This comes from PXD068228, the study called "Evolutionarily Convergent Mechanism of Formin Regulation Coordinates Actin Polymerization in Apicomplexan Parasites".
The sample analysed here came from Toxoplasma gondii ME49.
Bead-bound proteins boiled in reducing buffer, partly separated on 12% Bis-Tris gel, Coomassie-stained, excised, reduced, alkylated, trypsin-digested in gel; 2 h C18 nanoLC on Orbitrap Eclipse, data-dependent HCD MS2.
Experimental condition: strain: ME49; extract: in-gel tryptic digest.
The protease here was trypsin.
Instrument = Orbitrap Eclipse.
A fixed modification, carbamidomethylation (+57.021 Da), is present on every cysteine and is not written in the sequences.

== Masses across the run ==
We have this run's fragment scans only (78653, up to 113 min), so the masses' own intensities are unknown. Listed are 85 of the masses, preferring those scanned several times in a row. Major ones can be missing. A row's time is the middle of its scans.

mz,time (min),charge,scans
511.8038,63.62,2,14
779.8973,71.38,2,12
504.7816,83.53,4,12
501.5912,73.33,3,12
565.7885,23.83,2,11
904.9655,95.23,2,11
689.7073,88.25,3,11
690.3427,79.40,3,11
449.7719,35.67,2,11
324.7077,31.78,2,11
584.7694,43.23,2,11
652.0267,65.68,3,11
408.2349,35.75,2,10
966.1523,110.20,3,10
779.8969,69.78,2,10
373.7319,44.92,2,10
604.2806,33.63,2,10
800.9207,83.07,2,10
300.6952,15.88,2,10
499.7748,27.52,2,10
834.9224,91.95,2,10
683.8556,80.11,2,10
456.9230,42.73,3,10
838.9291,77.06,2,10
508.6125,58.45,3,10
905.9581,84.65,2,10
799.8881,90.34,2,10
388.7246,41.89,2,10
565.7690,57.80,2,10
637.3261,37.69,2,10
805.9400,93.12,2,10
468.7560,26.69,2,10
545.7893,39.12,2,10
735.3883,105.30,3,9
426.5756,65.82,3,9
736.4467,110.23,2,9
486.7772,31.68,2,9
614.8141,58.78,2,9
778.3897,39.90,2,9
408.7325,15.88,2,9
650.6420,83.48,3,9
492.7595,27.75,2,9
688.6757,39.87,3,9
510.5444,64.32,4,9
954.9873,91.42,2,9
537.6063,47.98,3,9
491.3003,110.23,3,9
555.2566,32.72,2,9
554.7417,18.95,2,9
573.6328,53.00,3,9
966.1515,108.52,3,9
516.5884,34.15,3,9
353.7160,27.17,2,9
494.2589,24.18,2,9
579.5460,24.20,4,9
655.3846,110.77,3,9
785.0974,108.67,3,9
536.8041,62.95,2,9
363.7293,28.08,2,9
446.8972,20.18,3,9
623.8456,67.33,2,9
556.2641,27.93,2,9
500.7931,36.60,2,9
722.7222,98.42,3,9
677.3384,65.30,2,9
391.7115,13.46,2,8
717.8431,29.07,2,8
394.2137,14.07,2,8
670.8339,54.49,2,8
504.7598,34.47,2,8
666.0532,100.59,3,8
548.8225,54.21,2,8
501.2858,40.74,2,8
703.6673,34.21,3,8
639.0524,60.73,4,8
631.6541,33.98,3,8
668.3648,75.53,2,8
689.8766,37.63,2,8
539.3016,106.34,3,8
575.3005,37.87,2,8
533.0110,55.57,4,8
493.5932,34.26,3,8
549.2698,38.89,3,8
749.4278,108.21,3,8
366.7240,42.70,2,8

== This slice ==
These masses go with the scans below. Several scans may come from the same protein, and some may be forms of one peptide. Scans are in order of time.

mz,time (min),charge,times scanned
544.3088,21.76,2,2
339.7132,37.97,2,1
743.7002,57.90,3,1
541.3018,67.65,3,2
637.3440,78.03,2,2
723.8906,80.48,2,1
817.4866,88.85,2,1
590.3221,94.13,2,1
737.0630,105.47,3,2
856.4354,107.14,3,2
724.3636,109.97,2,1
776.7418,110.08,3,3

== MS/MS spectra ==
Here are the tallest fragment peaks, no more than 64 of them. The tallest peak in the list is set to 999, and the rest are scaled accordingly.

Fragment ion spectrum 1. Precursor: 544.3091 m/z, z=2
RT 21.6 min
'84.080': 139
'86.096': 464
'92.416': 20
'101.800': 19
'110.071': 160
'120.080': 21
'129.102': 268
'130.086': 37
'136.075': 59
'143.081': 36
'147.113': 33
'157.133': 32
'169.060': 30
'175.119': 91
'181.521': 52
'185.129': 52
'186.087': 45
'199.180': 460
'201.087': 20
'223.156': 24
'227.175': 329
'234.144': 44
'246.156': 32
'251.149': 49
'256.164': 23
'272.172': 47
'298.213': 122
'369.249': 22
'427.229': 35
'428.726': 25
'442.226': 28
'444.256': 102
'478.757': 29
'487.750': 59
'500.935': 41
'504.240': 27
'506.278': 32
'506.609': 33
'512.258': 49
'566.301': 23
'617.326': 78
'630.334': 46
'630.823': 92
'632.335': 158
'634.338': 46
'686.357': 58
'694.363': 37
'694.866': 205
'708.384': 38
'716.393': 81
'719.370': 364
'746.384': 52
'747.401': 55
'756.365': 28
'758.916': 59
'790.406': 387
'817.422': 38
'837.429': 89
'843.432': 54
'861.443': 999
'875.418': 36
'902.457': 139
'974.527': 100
Rank 1: ILAASSTPTAR
Confidence: firm
Protein: Uncharacterized protein (TGME49_257030, S8GL28)
Fragment annotation:
immonium L/I	86.096
internal AA	143.081
internal LA-CO	157.133
y1	175.119
internal LA	185.129
a2	199.180
b2	227.175
y2	246.156
internal LAA	256.164
b3	298.213
b4	369.249
y4-NH3	427.229
y4	444.256
y10-H2O^2+	478.757
y6	632.335
y7	719.370
y8	790.406
y9-H2O	843.432
y9	861.443
y10	974.527

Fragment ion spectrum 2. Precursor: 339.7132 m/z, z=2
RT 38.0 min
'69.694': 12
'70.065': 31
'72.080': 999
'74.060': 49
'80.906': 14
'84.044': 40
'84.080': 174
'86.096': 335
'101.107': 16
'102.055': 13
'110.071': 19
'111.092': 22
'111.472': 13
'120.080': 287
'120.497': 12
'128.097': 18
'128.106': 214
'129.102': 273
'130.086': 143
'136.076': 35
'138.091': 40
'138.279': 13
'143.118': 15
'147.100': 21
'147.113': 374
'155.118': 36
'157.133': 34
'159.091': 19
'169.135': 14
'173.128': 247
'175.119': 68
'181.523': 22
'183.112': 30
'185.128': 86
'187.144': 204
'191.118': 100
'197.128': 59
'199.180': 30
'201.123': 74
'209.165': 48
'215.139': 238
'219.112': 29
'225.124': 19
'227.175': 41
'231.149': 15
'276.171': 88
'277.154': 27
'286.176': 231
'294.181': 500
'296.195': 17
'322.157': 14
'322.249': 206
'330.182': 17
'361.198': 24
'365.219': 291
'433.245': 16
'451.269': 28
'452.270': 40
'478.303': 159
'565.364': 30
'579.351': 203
Rank 1: unidentified

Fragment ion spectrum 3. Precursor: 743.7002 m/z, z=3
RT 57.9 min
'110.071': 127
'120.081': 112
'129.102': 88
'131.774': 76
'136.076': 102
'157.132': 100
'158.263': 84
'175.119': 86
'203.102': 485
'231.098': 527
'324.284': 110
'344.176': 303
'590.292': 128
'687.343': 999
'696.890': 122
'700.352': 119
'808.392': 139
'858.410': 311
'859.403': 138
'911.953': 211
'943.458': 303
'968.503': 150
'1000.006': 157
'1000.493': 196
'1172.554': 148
Rank 1: TELGLTLAGHSM[+15.9949]SEVPGSSPSR
Confidence: good
Protein: Uncharacterized protein (TGME49_257030, S8GL28)
Fragment annotation:
immonium H	110.071
y1	175.119
a2	203.102
b2	231.098
b3	344.176
y6	590.292
y7	687.343
y17^2+	858.410
y19^2+	943.458
y20^2+	1000.006
y12-CH4SO	1172.554

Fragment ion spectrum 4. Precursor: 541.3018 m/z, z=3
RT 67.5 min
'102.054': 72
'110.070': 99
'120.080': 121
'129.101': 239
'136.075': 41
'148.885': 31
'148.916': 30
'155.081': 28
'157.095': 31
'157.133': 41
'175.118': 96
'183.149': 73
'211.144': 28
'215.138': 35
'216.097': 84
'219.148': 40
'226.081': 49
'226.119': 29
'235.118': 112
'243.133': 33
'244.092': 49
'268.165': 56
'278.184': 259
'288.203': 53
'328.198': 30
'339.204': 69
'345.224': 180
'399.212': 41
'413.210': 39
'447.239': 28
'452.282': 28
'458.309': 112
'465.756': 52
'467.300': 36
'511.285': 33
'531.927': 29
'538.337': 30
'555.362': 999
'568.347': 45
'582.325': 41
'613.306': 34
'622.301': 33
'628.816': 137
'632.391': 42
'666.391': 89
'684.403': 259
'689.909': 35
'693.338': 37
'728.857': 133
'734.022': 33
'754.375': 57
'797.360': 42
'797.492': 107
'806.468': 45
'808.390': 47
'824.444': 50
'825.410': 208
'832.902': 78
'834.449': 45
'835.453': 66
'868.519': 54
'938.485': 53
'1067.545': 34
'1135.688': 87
Rank 1: NEDKPGLALEPIGLR
Confidence: firm
Protein: Uncharacterized protein (TGME49_257030, S8GL28)
Fragment annotation:
immonium E	102.054
internal PG	155.081
y1	175.118
internal PI-CO	183.149
internal PI	211.144
internal LE-CO	215.138
a2	216.097
b2-H2O	226.081
internal LE	243.133
b2	244.092
internal PGL	268.165
y5^2+	278.184
y2	288.203
y3-NH3	328.198
internal PGLA	339.204
y3	345.224
b8^2+	413.210
y4	458.309
y5-NH3	538.337
y5	555.362
y11^2+	568.347
y12^2+	632.391
y6-H2O	666.391
y6	684.403
y13^2+	689.909
b7	754.375
y7	797.492
b8-NH3	808.390
b8	825.410
y8	868.519
b9	938.485
b10	1067.545
y11	1135.688

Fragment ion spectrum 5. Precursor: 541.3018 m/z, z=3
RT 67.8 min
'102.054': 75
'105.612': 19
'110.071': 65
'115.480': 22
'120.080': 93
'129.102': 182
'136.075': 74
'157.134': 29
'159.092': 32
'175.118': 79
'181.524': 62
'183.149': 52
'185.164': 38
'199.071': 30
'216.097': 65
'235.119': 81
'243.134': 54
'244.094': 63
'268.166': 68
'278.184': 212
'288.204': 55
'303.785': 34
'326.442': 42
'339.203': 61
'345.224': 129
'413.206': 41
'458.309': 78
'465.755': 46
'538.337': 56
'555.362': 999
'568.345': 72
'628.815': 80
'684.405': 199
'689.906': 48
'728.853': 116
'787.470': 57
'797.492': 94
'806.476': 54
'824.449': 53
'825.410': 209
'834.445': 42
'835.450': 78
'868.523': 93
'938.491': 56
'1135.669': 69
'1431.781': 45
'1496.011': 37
The same precursor as scan 4 and at about the same time. The peaks in common include scan 4's y5, y5^2+, y6, y7, y8, y11, y11^2+ and y13^2+.
Rank 1: NEDKPGLALEPIGLR
Confidence: firm
Protein: Uncharacterized protein (TGME49_257030, S8GL28)
Fragment annotation:
immonium E	102.054
y1	175.118
a2	216.097
internal LE	243.134
b2	244.094
internal PGL	268.166
y5^2+	278.184
y2	288.204
internal PGLA	339.203
y3	345.224
b8^2+	413.206
y4	458.309
y5-NH3	538.337
y5	555.362
y11^2+	568.345
y6	684.405
y13^2+	689.906
y7	797.492
b8	825.410
y8	868.523
b9	938.491
y11	1135.669

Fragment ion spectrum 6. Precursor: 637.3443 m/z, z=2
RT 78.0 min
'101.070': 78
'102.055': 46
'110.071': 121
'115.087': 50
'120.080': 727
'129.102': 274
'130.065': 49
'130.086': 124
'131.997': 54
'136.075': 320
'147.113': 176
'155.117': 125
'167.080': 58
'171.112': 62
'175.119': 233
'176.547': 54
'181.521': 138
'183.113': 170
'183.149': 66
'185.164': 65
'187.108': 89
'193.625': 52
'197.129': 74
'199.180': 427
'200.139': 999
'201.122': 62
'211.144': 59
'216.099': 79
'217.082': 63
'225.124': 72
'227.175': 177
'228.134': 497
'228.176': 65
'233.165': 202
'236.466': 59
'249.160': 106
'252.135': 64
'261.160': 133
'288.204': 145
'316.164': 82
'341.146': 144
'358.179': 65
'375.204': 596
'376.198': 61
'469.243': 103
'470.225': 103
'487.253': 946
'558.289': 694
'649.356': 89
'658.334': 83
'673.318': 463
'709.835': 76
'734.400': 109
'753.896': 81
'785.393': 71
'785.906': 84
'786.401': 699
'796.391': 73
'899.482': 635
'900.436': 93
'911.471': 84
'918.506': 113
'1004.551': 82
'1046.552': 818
Rank 1: NLFLLDAPNEK
Confidence: firm
Protein: Uncharacterized protein (TGME49_257030, S8GL28)
Fragment annotation:
immonium E	102.055
immonium F	120.080
y1-H2O	129.102
y1-NH3	130.086
y1	147.113
internal LL-CO	199.180
a2	200.139
internal LL	227.175
b2	228.134
internal LL iso1	228.176
internal LF-CO	233.165
internal LF	261.160
internal PNE	341.146
b3-NH3	358.179
b3	375.204
y4-H2O	469.243
y4-NH3	470.225
y4	487.253
y5	558.289
y6	673.318
y7	786.401
y8	899.482
y9	1046.552

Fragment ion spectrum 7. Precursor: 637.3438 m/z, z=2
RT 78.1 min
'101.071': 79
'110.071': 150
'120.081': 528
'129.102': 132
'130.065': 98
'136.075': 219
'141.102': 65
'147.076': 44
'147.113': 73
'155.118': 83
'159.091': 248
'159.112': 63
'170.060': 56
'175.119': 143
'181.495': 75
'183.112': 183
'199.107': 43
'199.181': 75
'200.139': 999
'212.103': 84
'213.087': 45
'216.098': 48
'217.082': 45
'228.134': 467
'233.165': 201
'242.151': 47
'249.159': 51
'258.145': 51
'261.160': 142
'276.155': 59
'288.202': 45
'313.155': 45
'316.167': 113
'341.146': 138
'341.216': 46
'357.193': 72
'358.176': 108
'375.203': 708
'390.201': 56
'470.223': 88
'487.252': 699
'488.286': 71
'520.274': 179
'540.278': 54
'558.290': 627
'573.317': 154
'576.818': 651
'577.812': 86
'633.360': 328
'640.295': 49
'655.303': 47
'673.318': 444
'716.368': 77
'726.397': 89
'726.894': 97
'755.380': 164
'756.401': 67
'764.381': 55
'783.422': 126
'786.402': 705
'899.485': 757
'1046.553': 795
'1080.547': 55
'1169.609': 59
The same precursor as scan 6 and at about the same time. Recurring here: that scan's b3, y1, y4, y5, y6, y7, y8 and y9.
Rank 1: NLFLLDAPNEK
Confidence: firm
Protein: Uncharacterized protein (TGME49_257030, S8GL28)
Fragment annotation:
immonium F	120.081
y1-H2O	129.102
y1	147.113
a2	200.139
internal PN	212.103
b2	228.134
internal LF-CO	233.165
y2-H2O	258.145
internal LF	261.160
y2	276.155
internal PNE	341.146
b3-H2O	357.193
b3-NH3	358.176
b3	375.203
y3	390.201
y4-NH3	470.223
y4	487.252
b4	488.286
y5-H2O	540.278
y5	558.290
y6-H2O	655.303
y6	673.318
y7	786.402
y8	899.485
y9	1046.553

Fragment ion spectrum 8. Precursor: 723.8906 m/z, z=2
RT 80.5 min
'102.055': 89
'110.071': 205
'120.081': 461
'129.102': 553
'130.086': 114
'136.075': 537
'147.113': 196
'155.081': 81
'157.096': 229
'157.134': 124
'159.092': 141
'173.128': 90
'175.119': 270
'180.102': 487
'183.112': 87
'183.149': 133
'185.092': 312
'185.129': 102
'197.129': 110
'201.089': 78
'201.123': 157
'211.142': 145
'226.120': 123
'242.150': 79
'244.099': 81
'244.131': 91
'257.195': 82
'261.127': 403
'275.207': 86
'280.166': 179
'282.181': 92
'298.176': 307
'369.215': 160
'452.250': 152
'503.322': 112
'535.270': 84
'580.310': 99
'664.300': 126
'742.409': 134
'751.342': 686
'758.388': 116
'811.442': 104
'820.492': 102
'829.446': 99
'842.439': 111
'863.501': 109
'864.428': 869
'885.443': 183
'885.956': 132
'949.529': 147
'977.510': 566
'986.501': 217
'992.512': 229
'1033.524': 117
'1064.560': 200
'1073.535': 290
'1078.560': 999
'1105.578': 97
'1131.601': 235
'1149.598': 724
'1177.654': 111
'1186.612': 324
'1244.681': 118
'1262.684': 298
Rank 1: SPLATLLSEQTMR
Confidence: good
Protein: Acyltransferase (TGME49_226370, A0A125YU58)
Fragment annotation:
immonium E	102.055
a2	157.096
internal LA-CO	157.134
internal LS-CO	173.128
y1	175.119
internal LS-H2O	183.112
b2	185.092
internal LA	185.129
internal LS	201.123
b3-H2O	280.166
internal PLA	282.181
b3	298.176
b4	369.215
b5-H2O	452.250
y4	535.270
y6	751.342
y7	864.428
y8	977.510
y9	1078.560
y10	1149.598
y11-H2O	1244.681
y11	1262.684
Likely also present: LM[+15.9949]LSTSAFSFQAK [z=2] - y1 147.113, b2 261.127, y5 580.310, y9 986.501, y10 1073.535, y11 1186.612

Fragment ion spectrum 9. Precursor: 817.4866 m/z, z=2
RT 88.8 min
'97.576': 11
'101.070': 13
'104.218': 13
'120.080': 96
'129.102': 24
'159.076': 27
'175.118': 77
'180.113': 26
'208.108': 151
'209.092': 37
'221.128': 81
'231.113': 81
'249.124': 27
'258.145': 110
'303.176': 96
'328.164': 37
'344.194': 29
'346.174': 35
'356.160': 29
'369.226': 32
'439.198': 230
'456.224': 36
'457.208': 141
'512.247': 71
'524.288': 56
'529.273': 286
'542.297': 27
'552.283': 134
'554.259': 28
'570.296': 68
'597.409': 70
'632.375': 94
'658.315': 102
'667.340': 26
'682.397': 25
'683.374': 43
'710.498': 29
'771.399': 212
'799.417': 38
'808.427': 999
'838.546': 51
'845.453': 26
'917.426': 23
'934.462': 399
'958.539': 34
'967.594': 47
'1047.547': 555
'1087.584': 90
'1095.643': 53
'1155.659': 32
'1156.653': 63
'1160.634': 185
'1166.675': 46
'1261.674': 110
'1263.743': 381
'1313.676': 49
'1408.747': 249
Rank 1: TGVLPAQEQLPLLVR
Confidence: firm
Protein: Acyltransferase (TGME49_226370, A0A125YU58)
Fragment annotation:
immonium Q	101.070
b2	159.076
y1	175.118
b3	258.145
y5	597.409
y11^2+	632.375
y6	710.498
y7	838.546
y8	967.594
y9	1095.643
y10	1166.675
y11	1263.743
Likely also present: QPFTILYLEPEQR [z=2] - y2 303.176, y4 529.273, y5 658.315, y6 771.399, y7 934.462, y8 1047.547, y9 1160.634, y10 1261.674, y11 1408.747

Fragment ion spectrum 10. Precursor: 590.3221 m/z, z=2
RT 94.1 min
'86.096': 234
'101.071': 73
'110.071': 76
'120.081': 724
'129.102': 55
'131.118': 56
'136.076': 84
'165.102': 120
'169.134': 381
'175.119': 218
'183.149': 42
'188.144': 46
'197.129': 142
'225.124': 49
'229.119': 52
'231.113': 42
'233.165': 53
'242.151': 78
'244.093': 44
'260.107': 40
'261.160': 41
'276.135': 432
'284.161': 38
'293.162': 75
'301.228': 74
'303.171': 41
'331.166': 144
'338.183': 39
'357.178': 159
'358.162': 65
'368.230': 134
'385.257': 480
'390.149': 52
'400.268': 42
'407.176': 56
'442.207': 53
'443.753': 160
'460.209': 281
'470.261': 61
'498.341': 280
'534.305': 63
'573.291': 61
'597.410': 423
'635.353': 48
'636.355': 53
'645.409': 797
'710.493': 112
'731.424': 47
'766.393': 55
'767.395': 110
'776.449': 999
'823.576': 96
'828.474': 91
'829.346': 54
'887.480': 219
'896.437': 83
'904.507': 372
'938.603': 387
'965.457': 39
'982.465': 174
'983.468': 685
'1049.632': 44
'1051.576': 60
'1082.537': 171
Rank 1: GAFQMFLPLR
Confidence: firm
Protein: Acyltransferase (TGME49_226370, A0A125YU58)
Fragment annotation:
immonium L/I	86.096
a2	101.071
immonium F	120.081
y1	175.119
internal FL-CO	233.165
internal QM	260.107
internal FL	261.160
b3	276.135
y3-NH3	368.230
y3	385.257
internal FQM	407.176
y4	498.341
y5	645.409
y6	776.449
y7-NH3	887.480
y7	904.507
y8	1051.576

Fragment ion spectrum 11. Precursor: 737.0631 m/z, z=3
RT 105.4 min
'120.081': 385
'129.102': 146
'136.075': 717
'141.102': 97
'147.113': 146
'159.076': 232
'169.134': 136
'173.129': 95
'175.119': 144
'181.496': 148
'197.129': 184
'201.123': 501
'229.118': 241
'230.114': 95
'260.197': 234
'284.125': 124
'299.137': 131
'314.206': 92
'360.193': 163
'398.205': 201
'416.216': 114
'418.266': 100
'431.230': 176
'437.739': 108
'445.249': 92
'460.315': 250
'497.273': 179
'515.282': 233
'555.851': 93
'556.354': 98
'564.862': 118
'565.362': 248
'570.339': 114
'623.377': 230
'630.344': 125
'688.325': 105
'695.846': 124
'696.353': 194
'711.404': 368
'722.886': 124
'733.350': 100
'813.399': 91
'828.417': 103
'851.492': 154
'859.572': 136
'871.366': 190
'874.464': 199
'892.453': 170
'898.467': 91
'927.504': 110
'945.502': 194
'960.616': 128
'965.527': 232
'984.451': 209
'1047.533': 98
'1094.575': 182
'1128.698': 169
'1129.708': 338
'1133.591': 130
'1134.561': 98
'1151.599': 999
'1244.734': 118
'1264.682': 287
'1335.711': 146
Rank 1: TGASVVPVYALGENDLYTVLK
Confidence: firm
Protein: Acyltransferase (TGME49_226370, A0A125YU58)
Fragment annotation:
y1-H2O	129.102
immonium Y	136.075
y1	147.113
b2	159.076
internal VP-CO	169.134
internal TV-CO	173.129
internal VP	197.129
internal TV	201.123
internal DL	229.118
b3	230.114
y2	260.197
b4-H2O	299.137
internal TVL	314.206
internal PVY	360.193
b5-H2O	398.205
b5	416.216
internal PVYA	431.230
y4	460.315
b6-H2O	497.273
b6	515.282
y5	623.377
b8	711.404
y7	851.492
b9	874.464
b10-H2O	927.504
b10	945.502
y8	965.527
y9	1094.575
y10-H2O	1133.591
y10-NH3	1134.561
y10	1151.599
y11	1264.682
y12	1335.711

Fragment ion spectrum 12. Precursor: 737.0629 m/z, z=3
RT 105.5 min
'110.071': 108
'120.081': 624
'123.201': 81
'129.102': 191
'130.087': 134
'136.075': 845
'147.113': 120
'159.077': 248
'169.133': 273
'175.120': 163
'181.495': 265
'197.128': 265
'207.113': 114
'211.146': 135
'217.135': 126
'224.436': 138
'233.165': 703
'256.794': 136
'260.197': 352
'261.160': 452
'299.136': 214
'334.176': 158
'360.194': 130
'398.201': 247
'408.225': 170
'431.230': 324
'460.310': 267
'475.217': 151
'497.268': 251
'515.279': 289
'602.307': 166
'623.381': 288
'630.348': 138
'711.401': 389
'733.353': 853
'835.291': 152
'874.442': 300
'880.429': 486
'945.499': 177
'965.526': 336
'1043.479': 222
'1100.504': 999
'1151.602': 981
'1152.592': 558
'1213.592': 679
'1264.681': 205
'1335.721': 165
Same precursor as scan 11 and at about the same time. Recurring here: scan 11's y1, y2, y4, y5, y8, y10, y11 and y12.
Rank 1: TGASVVPVYALGENDLYTVLK
Confidence: firm
Protein: Acyltransferase (TGME49_226370, A0A125YU58)
Fragment annotation:
y1-H2O	129.102
y1-NH3	130.087
immonium Y	136.075
y1	147.113
b2	159.077
y2	260.197
b4-H2O	299.136
internal VYA	334.176
internal PVY	360.194
b5-H2O	398.201
internal PVYA	431.230
y4	460.310
b6-H2O	497.268
b6	515.279
y5	623.381
b8	711.401
b10	945.499
y8	965.526
y10	1151.602
y11	1264.681
y12	1335.721

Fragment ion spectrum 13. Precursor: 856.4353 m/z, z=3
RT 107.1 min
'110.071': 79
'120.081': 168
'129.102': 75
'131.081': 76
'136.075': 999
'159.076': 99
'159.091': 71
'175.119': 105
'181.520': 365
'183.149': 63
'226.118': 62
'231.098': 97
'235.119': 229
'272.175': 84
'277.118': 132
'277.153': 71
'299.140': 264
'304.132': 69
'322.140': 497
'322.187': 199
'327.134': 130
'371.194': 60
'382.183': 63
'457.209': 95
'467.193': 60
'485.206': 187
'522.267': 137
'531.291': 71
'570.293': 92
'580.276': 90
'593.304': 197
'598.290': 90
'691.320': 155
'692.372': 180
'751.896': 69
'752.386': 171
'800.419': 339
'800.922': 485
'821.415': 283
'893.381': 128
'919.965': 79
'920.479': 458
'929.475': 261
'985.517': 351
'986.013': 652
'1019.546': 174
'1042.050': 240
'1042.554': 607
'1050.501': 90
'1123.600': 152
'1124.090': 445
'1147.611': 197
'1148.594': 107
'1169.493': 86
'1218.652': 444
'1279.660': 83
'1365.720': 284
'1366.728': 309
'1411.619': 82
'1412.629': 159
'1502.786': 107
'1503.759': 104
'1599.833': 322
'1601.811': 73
Rank 1: SAYYLLEQPHFAQVVEVAAEFR
Confidence: firm
Protein: Uncharacterized protein (TGME49_257030, S8GL28)
Fragment annotation:
immonium H	110.071
immonium F	120.081
a2	131.081
immonium Y	136.075
b2	159.076
y1	175.119
y3^2+	226.118
internal PH	235.119
internal EF	277.118
internal YL	277.153
internal YY-CO	299.140
b3-H2O	304.132
b3	322.140
y2	322.187
internal YY	327.134
internal LEQ	371.194
a4	457.209
b4-H2O	467.193
b4	485.206
y4	522.267
a5	570.293
b5-H2O	580.276
y5	593.304
b5	598.290
y6	692.372
y13^2+	751.896
y14^2+	800.419
y14^2+ iso1	800.922
y7	821.415
y16-H2O^2+	919.965
y8	920.479
b16-H2O^2+	929.475
y17^2+	985.517
y17^2+ iso1	986.013
y9	1019.546
y18^2+	1042.050
y19^2+	1123.600
y10	1147.611
y11	1218.652
y12	1365.720
y12 iso1	1366.728
y13	1502.786
y14	1599.833

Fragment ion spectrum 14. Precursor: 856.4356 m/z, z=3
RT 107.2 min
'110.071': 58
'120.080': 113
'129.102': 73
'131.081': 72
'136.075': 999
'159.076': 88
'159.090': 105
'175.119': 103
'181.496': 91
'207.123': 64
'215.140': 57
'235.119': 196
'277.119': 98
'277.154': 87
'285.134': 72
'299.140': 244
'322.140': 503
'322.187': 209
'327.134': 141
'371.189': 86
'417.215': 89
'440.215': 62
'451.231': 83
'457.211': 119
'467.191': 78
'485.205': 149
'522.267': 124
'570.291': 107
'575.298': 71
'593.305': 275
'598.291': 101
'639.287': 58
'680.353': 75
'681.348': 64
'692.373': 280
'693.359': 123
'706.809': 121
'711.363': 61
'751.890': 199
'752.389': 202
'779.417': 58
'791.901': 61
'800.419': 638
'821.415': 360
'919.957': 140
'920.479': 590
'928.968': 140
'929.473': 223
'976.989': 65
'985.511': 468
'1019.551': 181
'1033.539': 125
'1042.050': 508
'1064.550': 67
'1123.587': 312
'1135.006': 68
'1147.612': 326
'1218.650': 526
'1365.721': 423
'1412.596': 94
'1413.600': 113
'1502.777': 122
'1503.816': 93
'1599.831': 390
The same precursor as scan 13 and at about the same time. The peaks in common include scan 13's y12, y13, y13^2+, y14, y14^2+, y17^2+, y18^2+ and y19^2+.
Rank 1: SAYYLLEQPHFAQVVEVAAEFR
Confidence: firm
Protein: Uncharacterized protein (TGME49_257030, S8GL28)
Fragment annotation:
immonium H	110.071
immonium F	120.080
a2	131.081
immonium Y	136.075
b2	159.076
y1	175.119
internal PH-CO	207.123
internal PH	235.119
internal EF	277.119
internal YL	277.154
internal HF	285.134
internal YY-CO	299.140
b3	322.140
y2	322.187
internal YY	327.134
internal YYL	440.215
y3	451.231
a4	457.211
b4-H2O	467.191
b4	485.205
y4	522.267
a5	570.291
y5-H2O	575.298
y5	593.305
b5	598.291
internal PHFAQV	680.353
y6	692.373
b6-H2O	693.359
y13^2+	751.890
y13^2+ iso1	752.389
y14-NH3^2+	791.901
y14^2+	800.419
y7	821.415
y16-H2O^2+	919.957
y8	920.479
y16^2+	928.968
y16^2+ iso1	929.473
y17-NH3^2+	976.989
y17^2+	985.511
y9	1019.551
y18-NH3^2+	1033.539
y18^2+	1042.050
y19^2+	1123.587
y10	1147.612
y11	1218.650
y12	1365.721
y13	1502.777
y14	1599.831

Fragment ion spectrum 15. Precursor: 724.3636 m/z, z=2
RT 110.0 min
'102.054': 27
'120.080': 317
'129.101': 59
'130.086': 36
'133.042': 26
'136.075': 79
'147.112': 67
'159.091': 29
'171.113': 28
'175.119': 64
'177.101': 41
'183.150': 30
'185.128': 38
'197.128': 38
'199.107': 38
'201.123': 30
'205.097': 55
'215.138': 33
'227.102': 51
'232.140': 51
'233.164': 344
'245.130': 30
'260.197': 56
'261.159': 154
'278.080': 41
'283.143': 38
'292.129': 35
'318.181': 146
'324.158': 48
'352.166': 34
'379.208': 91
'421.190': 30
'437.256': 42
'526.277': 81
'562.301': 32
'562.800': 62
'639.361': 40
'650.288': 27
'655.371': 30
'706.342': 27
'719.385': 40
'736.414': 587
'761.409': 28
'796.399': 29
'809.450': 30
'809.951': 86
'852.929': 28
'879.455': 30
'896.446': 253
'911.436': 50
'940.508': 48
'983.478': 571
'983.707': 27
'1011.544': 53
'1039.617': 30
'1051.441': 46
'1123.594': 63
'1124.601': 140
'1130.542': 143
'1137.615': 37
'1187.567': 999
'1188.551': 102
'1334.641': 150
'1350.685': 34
Rank 1: IFGFSCPLFFGR
Confidence: firm
Protein: Acyltransferase (TGME49_226370, A0A125YU58)
Fragment annotation:
immonium F	120.080
immonium C(cam)	133.042
y1	175.119
internal FG-CO	177.101
internal FG	205.097
y2	232.140
a2	233.164
b2	261.159
internal GFS	292.129
b3	318.181
internal FGF	352.166
y3	379.208
y4	526.277
internal PLFFG	562.301
y5	639.361
y6-NH3	719.385
y6	736.414
y7	896.446
y8	983.478
y9	1130.542
y10	1187.567
y11	1334.641

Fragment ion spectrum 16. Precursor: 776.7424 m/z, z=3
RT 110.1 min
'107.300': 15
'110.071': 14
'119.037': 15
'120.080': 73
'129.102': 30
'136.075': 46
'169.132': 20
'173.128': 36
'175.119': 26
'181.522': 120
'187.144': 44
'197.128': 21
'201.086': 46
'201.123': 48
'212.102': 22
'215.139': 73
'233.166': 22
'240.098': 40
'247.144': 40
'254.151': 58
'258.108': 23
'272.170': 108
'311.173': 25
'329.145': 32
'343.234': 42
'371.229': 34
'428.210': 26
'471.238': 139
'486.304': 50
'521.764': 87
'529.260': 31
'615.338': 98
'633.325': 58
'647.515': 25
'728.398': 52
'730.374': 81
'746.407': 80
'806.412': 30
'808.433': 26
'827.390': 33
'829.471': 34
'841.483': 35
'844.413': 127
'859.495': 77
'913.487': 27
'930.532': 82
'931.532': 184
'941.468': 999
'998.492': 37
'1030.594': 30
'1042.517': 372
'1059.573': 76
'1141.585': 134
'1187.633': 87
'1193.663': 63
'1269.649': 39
Rank 1: LTGVFDLLAEQVTPNDETLPR
Confidence: firm
Protein: Uncharacterized protein (TGME49_257030, S8GL28)
Fragment annotation:
immonium F	120.080
internal VT-CO	173.128
y1	175.119
a2	187.144
b2-H2O	197.128
internal AE	201.086
internal VT	201.123
internal PN	212.102
b2	215.139
internal EQ-H2O	240.098
internal VF	247.144
b3-H2O	254.151
internal EQ	258.108
y2	272.170
internal AEQ	329.145
a4	343.234
b4	371.229
y8^2+	471.238
y4	486.304
y9^2+	521.764
b6	633.325
b7-H2O	728.398
y6	730.374
b7	746.407
y7-NH3	827.390
b8-H2O	841.483
y7	844.413
b8	859.495
b9	930.532
y8	941.468
y9	1042.517
b10	1059.573
y10	1141.585
b11	1187.633
y11	1269.649

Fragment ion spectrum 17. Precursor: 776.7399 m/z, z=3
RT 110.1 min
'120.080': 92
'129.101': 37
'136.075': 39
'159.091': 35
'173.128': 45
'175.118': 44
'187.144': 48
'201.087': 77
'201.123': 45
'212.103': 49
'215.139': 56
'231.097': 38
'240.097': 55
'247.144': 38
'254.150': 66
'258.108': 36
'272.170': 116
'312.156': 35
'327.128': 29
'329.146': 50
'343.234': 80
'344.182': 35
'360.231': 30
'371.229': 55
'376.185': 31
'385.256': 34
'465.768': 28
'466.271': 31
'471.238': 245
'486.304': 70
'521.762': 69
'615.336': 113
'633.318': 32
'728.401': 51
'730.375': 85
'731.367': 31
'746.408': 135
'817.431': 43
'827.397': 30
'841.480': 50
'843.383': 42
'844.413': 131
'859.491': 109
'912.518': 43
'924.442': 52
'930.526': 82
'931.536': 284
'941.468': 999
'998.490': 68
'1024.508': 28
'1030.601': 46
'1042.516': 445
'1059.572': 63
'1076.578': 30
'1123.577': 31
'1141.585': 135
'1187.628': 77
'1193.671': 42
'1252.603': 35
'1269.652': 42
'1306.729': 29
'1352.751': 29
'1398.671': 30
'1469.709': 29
The same precursor as scan 16 and at about the same time. Shared peaks include scan 16's y6, y7, y8, y8^2+, y9, y9^2+, y10 and y11.
Rank 1: LTGVFDLLAEQVTPNDETLPR
Confidence: firm
Protein: Uncharacterized protein (TGME49_257030, S8GL28)
Fragment annotation:
immonium F	120.080
internal VT-CO	173.128
y1	175.118
a2	187.144
internal AE	201.087
internal VT	201.123
internal PN	212.103
b2	215.139
internal ET	231.097
internal EQ-H2O	240.097
internal VF	247.144
b3-H2O	254.150
internal EQ	258.108
y2	272.170
internal PND	327.128
internal AEQ	329.146
a4	343.234
internal ETL	344.182
b4	371.229
internal FDL	376.185
y3	385.256
y8^2+	471.238
y4	486.304
y9^2+	521.762
b6	633.318
b7-H2O	728.401
y6	730.375
b7	746.408
y7-NH3	827.397
b8-H2O	841.480
y7	844.413
b8	859.491
b9-H2O	912.518
y8-NH3	924.442
b9	930.526
y8	941.468
y9-H2O	1024.508
y9	1042.516
b10	1059.572
y10-H2O	1123.577
y10	1141.585
b11	1187.628
y11-NH3	1252.603
y11	1269.652
y12	1398.671
y13	1469.709

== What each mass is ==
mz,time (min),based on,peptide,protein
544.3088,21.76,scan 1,ILAASSTPTAR,Uncharacterized protein (S8GL28)
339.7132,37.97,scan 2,unlabelled,-
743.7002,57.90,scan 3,TELGLTLAGHSM[+15.9949]SEVPGSSPSR,Uncharacterized protein (S8GL28)
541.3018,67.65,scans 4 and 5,NEDKPGLALEPIGLR,Uncharacterized protein (S8GL28)
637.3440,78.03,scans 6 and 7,NLFLLDAPNEK,Uncharacterized protein (S8GL28)
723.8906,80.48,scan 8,SPLATLLSEQTMR,Acyltransferase (A0A125YU58)
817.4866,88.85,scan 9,TGVLPAQEQLPLLVR,Acyltransferase (A0A125YU58)
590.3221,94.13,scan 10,GAFQMFLPLR,Acyltransferase (A0A125YU58)
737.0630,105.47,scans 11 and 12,TGASVVPVYALGENDLYTVLK,Acyltransferase (A0A125YU58)
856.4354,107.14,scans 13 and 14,SAYYLLEQPHFAQVVEVAAEFR,Uncharacterized protein (S8GL28)
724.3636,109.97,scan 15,IFGFSCPLFFGR,Acyltransferase (A0A125YU58)
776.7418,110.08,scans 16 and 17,LTGVFDLLAEQVTPNDETLPR,Uncharacterized protein (S8GL28)

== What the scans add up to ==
- Scans 1, 3, 4, 5, 6, 7, 13, 14, 16 and 17: 6 peptides of Uncharacterized protein (TGME49_257030, S8GL28). These scans cover residues 97-118, 141-176, 300-310, 461-471 and 485-506 of its 510 residues.
- Scans 8, 9, 10, 11, 12 and 15: 5 peptides of Acyltransferase (TGME49_226370, A0A125YU58). These scans cover residues 43-57 and 266-321 of its 380 residues.